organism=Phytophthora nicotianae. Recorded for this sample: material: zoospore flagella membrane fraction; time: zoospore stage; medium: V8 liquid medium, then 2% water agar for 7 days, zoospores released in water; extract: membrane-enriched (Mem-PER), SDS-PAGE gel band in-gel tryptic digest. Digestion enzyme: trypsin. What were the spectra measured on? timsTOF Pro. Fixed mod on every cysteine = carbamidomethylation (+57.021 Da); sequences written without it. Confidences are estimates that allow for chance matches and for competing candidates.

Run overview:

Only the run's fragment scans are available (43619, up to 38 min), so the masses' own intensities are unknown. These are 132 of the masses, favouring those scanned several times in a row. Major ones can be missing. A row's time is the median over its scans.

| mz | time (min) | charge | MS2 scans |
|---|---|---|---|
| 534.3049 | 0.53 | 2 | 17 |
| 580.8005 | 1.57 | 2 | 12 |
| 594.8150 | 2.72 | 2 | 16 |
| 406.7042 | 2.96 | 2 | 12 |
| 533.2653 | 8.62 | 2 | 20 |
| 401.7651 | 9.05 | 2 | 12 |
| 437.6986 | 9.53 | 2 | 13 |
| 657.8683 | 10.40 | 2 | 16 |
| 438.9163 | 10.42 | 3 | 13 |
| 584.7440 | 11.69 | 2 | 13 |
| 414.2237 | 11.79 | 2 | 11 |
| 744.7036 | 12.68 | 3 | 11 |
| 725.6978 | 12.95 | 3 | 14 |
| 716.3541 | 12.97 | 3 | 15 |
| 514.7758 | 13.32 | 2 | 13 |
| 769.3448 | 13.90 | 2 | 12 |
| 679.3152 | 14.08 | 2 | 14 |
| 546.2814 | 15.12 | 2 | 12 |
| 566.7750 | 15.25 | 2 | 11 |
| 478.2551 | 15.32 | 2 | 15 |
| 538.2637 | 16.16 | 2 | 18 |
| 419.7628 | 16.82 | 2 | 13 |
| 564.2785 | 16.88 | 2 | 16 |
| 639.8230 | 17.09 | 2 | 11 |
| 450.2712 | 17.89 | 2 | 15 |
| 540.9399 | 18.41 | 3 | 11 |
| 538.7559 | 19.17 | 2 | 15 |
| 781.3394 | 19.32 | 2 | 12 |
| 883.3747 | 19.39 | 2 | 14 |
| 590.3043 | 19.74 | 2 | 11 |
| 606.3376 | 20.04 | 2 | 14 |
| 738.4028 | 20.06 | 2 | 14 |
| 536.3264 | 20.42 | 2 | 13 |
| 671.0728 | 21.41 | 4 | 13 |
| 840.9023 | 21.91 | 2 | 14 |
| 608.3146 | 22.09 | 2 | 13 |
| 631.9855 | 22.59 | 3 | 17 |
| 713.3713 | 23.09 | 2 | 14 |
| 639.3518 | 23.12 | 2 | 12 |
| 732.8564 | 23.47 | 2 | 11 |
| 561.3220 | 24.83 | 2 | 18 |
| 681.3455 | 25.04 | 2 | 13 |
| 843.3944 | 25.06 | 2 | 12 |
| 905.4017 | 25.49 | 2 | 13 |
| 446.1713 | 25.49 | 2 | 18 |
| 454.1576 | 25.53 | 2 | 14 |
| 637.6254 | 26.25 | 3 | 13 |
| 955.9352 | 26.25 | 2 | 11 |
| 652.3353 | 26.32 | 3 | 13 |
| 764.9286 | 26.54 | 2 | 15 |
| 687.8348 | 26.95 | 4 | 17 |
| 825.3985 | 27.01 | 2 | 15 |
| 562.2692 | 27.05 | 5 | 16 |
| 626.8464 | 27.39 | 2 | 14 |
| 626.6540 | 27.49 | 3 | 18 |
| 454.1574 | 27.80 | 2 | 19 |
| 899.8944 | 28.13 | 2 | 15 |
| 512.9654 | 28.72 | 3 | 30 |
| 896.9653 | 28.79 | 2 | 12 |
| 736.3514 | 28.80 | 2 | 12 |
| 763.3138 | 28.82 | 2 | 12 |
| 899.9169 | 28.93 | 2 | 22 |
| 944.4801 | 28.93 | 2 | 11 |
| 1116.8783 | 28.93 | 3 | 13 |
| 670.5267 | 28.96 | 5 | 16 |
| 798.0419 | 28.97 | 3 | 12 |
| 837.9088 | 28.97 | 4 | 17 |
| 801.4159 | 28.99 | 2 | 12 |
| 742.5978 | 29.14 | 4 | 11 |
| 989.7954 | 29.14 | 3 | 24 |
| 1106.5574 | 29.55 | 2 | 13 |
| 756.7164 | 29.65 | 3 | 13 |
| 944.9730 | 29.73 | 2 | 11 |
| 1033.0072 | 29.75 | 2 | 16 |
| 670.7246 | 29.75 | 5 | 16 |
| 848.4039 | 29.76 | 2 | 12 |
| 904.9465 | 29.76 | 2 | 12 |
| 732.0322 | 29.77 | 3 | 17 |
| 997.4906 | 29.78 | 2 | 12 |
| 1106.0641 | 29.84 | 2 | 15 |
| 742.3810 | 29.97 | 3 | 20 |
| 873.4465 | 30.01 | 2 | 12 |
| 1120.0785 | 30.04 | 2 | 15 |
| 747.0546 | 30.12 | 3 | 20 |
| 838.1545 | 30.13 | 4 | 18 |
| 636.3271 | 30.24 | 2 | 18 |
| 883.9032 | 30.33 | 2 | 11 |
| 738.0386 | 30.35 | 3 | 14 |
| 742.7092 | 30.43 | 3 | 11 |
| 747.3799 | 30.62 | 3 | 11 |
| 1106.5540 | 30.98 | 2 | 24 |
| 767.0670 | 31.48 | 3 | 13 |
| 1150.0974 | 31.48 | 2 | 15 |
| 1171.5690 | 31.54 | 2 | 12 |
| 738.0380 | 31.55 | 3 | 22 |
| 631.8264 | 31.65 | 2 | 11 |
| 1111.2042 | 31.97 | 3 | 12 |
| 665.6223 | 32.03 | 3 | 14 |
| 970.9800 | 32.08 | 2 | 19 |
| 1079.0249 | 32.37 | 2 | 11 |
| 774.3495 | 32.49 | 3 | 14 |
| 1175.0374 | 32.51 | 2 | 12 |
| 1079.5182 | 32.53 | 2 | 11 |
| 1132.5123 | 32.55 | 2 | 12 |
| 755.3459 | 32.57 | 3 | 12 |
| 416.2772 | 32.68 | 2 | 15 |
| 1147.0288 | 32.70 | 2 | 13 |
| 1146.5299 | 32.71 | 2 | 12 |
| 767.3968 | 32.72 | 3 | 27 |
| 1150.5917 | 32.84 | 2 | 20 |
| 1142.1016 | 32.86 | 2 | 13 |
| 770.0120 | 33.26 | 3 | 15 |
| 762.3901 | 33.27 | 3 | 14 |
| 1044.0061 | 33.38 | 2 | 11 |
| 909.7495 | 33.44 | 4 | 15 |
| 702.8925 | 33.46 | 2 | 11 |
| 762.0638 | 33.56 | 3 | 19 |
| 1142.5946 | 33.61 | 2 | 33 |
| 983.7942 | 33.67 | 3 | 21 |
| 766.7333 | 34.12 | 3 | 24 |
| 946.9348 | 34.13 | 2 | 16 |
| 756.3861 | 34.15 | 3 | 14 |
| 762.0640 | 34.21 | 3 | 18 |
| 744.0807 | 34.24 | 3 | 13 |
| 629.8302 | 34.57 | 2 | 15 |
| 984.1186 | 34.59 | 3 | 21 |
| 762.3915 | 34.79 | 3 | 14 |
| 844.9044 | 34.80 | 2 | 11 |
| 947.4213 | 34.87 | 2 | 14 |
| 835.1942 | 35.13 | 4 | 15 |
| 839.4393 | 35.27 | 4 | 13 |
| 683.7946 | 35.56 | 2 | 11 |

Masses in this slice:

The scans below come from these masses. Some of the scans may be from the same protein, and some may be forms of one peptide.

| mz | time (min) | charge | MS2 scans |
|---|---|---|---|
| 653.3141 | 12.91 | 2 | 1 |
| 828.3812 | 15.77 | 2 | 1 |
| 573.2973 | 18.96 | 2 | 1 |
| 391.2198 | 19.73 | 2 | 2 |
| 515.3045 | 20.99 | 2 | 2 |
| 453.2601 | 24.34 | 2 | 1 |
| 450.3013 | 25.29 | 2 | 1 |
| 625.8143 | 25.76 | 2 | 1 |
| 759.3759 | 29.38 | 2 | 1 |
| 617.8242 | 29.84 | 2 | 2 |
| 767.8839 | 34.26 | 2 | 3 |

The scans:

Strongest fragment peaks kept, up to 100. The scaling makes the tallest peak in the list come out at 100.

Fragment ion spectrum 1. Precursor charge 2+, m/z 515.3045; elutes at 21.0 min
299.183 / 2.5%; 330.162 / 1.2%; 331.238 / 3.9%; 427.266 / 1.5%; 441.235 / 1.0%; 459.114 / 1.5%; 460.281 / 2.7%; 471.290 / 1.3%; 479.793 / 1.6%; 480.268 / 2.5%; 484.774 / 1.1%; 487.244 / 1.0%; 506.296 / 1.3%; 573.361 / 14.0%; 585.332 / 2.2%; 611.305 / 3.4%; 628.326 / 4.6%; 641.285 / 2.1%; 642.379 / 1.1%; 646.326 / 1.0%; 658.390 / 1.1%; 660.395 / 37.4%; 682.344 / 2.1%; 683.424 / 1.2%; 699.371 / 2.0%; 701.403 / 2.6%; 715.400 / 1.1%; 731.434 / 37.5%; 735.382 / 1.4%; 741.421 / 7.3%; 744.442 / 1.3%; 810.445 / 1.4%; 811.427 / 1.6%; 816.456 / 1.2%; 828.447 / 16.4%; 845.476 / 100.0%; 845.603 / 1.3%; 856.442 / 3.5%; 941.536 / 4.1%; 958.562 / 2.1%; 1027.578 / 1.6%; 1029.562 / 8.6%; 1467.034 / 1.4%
Best hit: ALNASLEIAK (99%)
From: T-complex protein 1 subunit gamma (L917_09483, W2L5S1)
Labelled peaks:
331.238	y3
460.281	y4
573.361	y5
660.395	y6
731.434	y7
845.476	y8
958.562	y9
699.371	b7
642.379	y6-H2O
828.447	y8-NH3
941.536	y9-NH3
682.344	b7-NH3
506.296	prec-H2O^2

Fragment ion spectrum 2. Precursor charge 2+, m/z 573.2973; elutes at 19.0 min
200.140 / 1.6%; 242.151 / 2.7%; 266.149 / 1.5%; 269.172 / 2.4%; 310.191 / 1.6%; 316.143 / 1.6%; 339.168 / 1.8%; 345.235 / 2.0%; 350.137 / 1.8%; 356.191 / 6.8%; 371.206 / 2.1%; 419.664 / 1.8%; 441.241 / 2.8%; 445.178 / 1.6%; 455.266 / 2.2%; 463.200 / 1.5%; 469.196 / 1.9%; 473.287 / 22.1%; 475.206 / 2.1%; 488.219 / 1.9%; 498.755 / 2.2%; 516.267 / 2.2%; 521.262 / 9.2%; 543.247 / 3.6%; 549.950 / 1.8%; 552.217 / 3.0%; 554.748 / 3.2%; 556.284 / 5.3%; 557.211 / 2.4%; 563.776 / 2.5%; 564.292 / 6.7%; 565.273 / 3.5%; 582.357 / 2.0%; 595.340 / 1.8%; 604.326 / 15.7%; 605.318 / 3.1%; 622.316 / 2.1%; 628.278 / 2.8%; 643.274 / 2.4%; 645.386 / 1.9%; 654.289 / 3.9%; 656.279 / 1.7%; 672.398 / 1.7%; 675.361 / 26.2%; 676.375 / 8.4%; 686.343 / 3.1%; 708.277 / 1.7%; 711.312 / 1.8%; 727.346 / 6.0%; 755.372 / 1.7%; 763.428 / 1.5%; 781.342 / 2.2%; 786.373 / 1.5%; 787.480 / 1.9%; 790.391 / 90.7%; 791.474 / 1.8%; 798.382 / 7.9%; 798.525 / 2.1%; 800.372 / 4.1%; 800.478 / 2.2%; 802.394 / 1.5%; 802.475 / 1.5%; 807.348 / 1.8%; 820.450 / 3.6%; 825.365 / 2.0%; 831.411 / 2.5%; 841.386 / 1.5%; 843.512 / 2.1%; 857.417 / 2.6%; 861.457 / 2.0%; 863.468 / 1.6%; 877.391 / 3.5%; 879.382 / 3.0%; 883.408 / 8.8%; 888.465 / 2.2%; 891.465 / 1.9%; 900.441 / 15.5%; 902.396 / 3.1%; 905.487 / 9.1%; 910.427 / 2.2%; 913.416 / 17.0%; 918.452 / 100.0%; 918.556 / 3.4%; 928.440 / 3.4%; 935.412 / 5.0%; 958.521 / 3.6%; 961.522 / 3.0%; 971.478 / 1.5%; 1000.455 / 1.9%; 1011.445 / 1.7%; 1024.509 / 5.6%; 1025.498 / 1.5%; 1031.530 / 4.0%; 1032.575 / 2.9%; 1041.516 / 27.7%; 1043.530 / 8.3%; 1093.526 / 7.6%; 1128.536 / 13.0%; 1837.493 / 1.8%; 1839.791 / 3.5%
Best hit: NLQDAMQVAR (90%)
From: T-complex protein 1 subunit gamma (L917_09483, W2L5S1)
Labelled peaks:
473.287	y4
604.326	y5
675.361	y6
790.391	y7
918.452	y8
1031.530	y9
516.267	y9^2
356.191	b3
900.441	b8
971.478	b9
339.168	b3-NH3
656.279	b6-NH3
883.408	b8-NH3
200.140	a2
564.292	prec-H2O^2
242.151	internal LQ

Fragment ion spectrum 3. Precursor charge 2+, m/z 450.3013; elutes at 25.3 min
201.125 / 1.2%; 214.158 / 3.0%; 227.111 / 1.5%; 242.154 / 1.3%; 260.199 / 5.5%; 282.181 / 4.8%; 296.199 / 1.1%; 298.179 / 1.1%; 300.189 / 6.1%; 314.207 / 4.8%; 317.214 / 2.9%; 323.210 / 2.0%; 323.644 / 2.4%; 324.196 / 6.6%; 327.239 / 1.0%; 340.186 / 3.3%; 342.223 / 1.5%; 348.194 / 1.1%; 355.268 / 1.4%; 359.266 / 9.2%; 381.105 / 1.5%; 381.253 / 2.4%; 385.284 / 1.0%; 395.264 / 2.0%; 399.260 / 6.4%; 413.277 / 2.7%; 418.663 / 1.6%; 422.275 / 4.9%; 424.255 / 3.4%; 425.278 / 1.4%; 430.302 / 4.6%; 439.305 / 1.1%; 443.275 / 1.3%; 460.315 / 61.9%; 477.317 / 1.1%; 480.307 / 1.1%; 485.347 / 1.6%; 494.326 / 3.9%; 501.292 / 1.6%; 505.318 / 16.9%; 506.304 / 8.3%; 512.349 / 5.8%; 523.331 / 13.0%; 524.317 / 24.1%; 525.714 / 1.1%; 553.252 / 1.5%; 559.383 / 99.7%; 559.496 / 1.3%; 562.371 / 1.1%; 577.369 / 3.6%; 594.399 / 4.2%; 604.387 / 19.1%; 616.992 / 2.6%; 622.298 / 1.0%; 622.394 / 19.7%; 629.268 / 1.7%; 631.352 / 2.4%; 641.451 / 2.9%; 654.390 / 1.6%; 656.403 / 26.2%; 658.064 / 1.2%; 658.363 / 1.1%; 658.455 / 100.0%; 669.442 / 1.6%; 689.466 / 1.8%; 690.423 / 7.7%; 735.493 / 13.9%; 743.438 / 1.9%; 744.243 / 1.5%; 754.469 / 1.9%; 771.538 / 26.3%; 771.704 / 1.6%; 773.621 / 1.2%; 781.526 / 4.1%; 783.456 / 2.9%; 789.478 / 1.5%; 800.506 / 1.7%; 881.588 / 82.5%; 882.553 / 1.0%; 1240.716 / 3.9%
Best hit: QLVVTVLK (99%)
From: Eukaryotic translation initiation factor 5A (AM587_10014741, W2IXD6)
Labelled peaks:
260.199	y2
359.266	y3
460.315	y4
559.383	y5
658.455	y6
771.538	y7
242.154	b2
323.210	b3-H2O
324.196	b3-NH3
422.275	b4-H2O
523.331	b5-H2O
524.317	b5-NH3
622.394	b6-H2O
735.493	b7-H2O
214.158	a2
201.125	internal VT
296.199	internal TVL-H2O
314.207	internal TVL
399.260	internal VVTV
413.277	internal LVVT

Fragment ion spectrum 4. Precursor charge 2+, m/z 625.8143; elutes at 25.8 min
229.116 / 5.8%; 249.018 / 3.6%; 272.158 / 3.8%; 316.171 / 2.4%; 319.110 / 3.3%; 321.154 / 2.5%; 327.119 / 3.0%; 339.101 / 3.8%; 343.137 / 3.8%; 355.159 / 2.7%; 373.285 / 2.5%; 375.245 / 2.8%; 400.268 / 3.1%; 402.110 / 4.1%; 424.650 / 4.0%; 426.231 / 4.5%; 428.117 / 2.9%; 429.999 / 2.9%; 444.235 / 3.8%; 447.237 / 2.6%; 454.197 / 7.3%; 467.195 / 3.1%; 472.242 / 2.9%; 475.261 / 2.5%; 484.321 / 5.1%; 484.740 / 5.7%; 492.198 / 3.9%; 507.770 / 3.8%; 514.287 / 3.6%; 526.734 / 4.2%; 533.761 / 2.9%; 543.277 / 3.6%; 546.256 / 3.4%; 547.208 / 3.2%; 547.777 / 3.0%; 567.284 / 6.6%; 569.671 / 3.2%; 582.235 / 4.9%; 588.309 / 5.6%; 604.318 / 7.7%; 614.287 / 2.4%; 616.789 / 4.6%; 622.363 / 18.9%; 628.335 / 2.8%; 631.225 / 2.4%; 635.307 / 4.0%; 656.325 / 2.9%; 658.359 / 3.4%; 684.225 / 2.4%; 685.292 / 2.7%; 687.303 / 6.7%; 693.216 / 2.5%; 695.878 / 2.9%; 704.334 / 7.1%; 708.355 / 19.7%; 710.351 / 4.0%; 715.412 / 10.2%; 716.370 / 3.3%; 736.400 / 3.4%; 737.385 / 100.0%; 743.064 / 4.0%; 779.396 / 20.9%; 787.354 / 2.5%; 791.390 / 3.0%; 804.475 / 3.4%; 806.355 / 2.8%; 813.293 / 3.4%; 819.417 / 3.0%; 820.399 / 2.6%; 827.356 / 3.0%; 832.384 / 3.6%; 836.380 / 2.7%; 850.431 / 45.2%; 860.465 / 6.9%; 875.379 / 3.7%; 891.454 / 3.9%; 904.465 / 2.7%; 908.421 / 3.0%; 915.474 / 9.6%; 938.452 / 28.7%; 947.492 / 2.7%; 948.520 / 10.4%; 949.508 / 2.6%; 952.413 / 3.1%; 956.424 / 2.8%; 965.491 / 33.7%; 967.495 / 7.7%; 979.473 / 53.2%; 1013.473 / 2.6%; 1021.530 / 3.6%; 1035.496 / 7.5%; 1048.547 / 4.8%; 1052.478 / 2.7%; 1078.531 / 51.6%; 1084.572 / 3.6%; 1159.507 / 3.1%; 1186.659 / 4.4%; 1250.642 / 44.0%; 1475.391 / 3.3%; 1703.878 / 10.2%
Best hit: TAVEAACM(ox)LLR (98%)
From: T-complex protein 1 subunit gamma (L917_09483, W2L5S1)
Labelled peaks:
708.355	y5
779.396	y6
850.431	y7
979.473	y8
1078.531	y9
272.158	b3
472.242	b5
543.277	b6
915.474	y8-CH4SO
685.292	b7-H2O
492.198	internal ACM(ox)L

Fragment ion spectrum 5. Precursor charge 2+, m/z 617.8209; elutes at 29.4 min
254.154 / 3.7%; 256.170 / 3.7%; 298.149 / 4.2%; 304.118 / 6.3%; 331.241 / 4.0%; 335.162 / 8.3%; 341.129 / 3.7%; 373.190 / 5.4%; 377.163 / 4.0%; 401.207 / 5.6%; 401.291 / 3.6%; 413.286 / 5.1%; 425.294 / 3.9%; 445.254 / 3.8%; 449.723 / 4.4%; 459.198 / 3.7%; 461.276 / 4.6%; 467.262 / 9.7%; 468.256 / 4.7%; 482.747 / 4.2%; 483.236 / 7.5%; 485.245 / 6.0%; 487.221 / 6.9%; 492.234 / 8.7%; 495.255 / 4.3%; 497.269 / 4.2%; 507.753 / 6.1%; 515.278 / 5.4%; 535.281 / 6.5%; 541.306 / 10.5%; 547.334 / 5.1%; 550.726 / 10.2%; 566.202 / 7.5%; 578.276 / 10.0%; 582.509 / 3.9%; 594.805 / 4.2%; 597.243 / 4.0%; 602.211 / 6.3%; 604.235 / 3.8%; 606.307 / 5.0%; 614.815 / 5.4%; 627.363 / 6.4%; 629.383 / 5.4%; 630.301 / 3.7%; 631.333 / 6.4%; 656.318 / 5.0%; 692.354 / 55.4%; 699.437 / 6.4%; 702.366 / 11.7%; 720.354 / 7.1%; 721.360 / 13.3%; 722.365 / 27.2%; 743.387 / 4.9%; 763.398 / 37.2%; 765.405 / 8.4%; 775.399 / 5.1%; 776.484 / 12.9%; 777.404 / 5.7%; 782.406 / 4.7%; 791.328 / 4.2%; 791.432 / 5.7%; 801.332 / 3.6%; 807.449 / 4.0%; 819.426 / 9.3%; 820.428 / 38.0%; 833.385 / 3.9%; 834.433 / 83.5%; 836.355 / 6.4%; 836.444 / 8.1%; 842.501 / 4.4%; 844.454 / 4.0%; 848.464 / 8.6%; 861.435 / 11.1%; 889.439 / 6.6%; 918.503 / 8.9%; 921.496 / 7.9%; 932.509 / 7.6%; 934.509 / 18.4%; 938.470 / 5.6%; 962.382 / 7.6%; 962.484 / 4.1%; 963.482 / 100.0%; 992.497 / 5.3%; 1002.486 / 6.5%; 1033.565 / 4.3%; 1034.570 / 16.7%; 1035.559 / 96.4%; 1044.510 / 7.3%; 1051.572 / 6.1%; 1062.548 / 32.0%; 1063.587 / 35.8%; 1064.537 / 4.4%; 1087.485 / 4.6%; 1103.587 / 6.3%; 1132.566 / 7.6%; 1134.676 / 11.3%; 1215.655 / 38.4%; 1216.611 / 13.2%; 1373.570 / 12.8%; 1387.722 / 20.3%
Compared with scan 4, this peptide measures about 15.99 Da lighter. Moved by the same mass: scan 4's y5 to 692.354, y6 to 763.398, y7 to 834.433, y8 to 963.482, y9 to 1062.548.
Best hit: TAVEAACMLLR (99%)
From: T-complex protein 1 subunit gamma (L917_09483, W2L5S1)
Labelled peaks:
401.291	y3
692.354	y5
763.398	y6
834.433	y7
963.482	y8
1062.548	y9
401.207	b4
254.154	b3-H2O

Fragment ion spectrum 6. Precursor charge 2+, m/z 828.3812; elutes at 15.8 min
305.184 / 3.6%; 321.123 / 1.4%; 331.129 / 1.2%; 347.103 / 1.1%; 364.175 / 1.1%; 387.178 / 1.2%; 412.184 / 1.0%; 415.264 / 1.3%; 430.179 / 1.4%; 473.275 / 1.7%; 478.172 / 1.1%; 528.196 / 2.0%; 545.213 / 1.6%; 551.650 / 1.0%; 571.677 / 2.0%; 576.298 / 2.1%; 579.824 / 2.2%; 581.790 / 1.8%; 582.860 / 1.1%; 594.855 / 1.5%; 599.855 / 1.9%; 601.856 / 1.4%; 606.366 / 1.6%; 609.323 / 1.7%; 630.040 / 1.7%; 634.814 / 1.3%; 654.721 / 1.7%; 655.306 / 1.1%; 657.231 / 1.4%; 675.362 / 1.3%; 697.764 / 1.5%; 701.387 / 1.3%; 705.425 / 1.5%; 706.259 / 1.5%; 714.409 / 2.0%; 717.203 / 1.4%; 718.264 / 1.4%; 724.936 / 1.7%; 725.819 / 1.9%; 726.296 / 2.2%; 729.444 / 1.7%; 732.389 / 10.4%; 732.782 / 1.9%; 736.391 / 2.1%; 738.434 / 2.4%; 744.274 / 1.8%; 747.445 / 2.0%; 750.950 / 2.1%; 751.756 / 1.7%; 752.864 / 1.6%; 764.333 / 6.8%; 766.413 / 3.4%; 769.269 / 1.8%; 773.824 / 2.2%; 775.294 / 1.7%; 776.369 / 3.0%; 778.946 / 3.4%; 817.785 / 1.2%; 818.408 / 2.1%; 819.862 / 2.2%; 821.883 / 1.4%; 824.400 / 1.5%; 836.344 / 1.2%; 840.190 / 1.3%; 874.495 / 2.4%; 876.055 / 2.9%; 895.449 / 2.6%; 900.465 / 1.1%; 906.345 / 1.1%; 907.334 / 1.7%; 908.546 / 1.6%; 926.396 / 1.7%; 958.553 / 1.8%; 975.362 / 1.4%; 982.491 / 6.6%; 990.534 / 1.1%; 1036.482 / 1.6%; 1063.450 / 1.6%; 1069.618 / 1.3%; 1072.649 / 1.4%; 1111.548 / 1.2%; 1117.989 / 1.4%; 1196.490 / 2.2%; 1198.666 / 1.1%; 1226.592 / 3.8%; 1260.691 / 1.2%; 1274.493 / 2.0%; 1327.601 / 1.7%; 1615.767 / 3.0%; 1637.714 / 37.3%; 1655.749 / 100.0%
Best hit: QAETDESYGVDGVTGK (99%)
From: T-complex protein 1 subunit gamma (L917_09483, W2L5S1)
Labelled peaks:
305.184	y3
576.298	y6
675.362	y7
732.389	y8
895.449	y9
982.491	y10
1111.548	y11
1327.601	y13
764.333	y15^2
545.213	b5
655.306	y13-H2O^2
412.184	b4-H2O
528.196	b5-NH3
657.231	b6-NH3
744.274	b7-NH3
906.345	b8-H2O
907.334	b8-NH3
819.862	prec-NH3^2
1655.749	prec

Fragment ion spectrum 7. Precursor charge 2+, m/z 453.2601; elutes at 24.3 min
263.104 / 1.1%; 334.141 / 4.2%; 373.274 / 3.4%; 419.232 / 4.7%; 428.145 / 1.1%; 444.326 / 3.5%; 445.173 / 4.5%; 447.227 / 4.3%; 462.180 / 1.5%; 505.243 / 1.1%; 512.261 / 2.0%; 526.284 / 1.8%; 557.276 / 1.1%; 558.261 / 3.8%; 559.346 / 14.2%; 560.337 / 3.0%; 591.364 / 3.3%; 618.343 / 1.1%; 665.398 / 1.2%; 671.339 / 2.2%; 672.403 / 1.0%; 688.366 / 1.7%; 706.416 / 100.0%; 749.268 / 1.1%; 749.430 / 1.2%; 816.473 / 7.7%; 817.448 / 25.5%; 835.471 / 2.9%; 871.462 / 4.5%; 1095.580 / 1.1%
Best hit: AQFDALIK (98%)
From: Thioredoxin domain-containing protein (L915_19078, W2FVV8)
Labelled peaks:
373.274	y3
444.326	y4
559.346	y5
706.416	y6
816.473	y7-H2O
817.448	y7-NH3
445.173	b4-NH3
263.104	internal FD
334.141	internal FDA
447.227	internal FDAL

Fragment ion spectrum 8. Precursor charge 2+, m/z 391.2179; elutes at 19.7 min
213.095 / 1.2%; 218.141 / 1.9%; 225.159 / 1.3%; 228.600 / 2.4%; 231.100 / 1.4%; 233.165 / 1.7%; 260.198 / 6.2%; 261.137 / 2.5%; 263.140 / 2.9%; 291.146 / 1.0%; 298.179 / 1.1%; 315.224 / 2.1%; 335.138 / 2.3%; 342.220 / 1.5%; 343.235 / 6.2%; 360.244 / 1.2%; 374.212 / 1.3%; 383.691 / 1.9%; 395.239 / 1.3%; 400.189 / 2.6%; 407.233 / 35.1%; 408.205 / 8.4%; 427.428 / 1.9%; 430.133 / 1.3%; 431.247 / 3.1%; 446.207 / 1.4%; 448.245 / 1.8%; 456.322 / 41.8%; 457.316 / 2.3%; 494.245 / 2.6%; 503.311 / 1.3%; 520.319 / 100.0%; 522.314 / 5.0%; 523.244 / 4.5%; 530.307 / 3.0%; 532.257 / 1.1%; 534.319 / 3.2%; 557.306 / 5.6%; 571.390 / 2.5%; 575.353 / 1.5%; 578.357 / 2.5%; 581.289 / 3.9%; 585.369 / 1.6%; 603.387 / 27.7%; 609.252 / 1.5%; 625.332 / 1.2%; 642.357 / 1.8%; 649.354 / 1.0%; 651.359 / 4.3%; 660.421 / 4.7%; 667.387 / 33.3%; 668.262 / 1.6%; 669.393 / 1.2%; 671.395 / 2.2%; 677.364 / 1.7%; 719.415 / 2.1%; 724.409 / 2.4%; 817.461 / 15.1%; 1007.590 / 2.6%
Best hit: GGFIM(ox)IK (99%)
From: Eukaryotic translation initiation factor 5A (AM587_10014741, W2IXD6)
Labelled peaks:
260.198	y2
407.233	y3
520.319	y4
667.387	y5
724.409	y6
343.235	y3-CH4SO
456.322	y4-CH4SO
603.387	y5-CH4SO
374.212	internal IM(ox)I

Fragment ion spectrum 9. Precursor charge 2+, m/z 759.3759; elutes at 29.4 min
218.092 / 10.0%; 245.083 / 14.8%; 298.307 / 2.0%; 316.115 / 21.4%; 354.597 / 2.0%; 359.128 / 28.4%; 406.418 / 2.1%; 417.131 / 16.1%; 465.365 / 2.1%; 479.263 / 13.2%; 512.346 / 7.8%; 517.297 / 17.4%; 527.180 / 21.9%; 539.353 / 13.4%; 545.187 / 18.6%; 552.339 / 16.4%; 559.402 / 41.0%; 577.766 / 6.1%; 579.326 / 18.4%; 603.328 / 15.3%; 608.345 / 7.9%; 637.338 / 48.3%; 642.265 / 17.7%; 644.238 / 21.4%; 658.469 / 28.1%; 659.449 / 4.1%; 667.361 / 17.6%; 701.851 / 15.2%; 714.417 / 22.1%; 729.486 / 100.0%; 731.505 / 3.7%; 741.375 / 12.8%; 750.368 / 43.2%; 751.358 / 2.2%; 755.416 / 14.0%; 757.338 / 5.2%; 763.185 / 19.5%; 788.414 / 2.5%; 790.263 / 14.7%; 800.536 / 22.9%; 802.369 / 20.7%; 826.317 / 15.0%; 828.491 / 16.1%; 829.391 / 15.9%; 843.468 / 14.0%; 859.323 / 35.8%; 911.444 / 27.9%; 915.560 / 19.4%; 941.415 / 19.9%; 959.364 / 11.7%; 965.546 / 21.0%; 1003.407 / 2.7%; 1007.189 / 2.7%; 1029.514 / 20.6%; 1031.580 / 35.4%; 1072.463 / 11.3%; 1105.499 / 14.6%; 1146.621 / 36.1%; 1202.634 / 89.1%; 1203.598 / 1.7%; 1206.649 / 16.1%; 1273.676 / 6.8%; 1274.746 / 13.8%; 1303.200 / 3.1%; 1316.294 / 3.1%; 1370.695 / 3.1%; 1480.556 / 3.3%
Best hit: DEAGDDDAAVLTVVK (90%)
From: Thioredoxin domain-containing protein (L915_19078, W2FVV8)
Labelled peaks:
729.486	y7
800.536	y8
915.560	y9
1202.634	y12
1273.676	y13
637.338	y13^2
701.851	y14^2
245.083	b2
316.115	b3
959.364	b10
1072.463	b11
750.368	prec-H2O^2
417.131	internal DDDA

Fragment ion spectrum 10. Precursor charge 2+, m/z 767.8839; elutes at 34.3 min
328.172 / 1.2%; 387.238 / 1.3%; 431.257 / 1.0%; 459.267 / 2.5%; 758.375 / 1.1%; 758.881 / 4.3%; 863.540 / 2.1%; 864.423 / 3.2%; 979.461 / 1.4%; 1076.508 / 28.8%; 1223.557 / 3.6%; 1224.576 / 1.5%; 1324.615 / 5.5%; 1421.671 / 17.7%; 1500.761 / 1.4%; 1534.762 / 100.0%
Best hit: LPTFPDNFADEIR (99%)
From: Eukaryotic translation initiation factor 5A (AM587_10014741, W2IXD6)
Labelled peaks:
864.423	y7
979.461	y8
1076.508	y9
1223.557	y10
1324.615	y11
1421.671	y12
459.267	b4
758.881	prec-H2O^2
1534.762	prec

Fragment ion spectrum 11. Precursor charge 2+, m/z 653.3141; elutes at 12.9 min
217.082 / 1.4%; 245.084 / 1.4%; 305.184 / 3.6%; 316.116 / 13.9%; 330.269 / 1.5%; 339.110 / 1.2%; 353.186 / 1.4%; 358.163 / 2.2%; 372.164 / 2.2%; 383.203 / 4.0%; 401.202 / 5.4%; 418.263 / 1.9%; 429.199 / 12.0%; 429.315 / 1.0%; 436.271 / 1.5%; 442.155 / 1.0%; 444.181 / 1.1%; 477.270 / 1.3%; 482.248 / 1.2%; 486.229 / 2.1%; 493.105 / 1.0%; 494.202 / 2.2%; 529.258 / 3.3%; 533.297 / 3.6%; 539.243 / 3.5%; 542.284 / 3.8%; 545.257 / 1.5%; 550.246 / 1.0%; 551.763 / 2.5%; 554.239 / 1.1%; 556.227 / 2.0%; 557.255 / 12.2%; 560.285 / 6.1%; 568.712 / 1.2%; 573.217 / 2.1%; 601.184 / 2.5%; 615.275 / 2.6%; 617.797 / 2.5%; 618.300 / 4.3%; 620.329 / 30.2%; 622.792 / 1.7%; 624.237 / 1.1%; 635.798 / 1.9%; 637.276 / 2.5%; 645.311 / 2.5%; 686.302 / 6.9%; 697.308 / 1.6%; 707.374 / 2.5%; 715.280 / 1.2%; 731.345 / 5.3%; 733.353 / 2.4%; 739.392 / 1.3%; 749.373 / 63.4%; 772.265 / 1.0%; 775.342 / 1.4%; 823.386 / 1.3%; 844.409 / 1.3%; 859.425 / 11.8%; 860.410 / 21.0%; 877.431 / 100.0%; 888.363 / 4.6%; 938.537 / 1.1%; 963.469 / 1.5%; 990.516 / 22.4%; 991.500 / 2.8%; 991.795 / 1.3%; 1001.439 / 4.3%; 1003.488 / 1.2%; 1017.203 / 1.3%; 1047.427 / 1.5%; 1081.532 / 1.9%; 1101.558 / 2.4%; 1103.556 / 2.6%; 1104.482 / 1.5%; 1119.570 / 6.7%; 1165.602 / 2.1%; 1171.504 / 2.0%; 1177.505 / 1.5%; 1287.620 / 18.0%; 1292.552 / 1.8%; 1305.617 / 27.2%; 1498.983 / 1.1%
Best hit: ADEIQESDIGTK (99%)
From: T-complex protein 1 subunit gamma (L917_09483, W2L5S1)
Labelled peaks:
305.184	y3
533.297	y5
620.329	y6
749.373	y7
877.431	y8
990.516	y9
1119.570	y10
560.285	y10^2
617.797	y11^2
316.116	b3
429.199	b4
557.255	b5
686.302	b6
888.363	b8
1001.439	b9
859.425	y8-H2O
860.410	y8-NH3
1101.558	y10-H2O
539.243	b5-H2O
401.202	a4
1305.617	prec
217.082	internal ES
358.163	internal DEI

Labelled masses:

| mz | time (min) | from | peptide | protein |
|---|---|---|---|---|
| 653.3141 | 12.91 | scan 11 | ADEIQESDIGTK | T-complex protein 1 subunit gamma (W2L5S1) |
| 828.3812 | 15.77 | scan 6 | QAETDESYGVDGVTGK | T-complex protein 1 subunit gamma (W2L5S1) |
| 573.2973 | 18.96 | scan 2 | NLQDAMQVAR | T-complex protein 1 subunit gamma (W2L5S1) |
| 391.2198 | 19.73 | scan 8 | GGFIM(ox)IK | Eukaryotic translation initiation factor 5A (W2IXD6) |
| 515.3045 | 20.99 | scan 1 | ALNASLEIAK | T-complex protein 1 subunit gamma (W2L5S1) |
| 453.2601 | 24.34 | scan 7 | AQFDALIK | Thioredoxin domain-containing protein (W2FVV8) |
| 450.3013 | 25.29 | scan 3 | QLVVTVLK | Eukaryotic translation initiation factor 5A (W2IXD6) |
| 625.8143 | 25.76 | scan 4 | TAVEAACM(ox)LLR | T-complex protein 1 subunit gamma (W2L5S1) |
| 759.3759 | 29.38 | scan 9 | DEAGDDDAAVLTVVK | Thioredoxin domain-containing protein (W2FVV8) |
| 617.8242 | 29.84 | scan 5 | TAVEAACMLLR | T-complex protein 1 subunit gamma (W2L5S1) |
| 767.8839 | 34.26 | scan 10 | LPTFPDNFADEIR | Eukaryotic translation initiation factor 5A (W2IXD6) |

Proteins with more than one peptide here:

- Scans 1, 2, 4, 5, 6 and 11: 5 peptides of T-complex protein 1 subunit gamma (L917_09483, W2L5S1). These scans cover residues 164-173, 371-382, 426-435, 506-521 and 543-553 of its 566 residues.
- Scans 3, 8 and 10: 3 peptides of Eukaryotic translation initiation factor 5A (AM587_10014741, W2IXD6). These scans cover residues 31-37, 118-130 and 138-145 of its 161 residues.
- Scans 7 and 9: 2 peptides of Thioredoxin domain-containing protein (L915_19078, W2FVV8). These scans cover residues 263-277 and 280-287 of its 377 residues.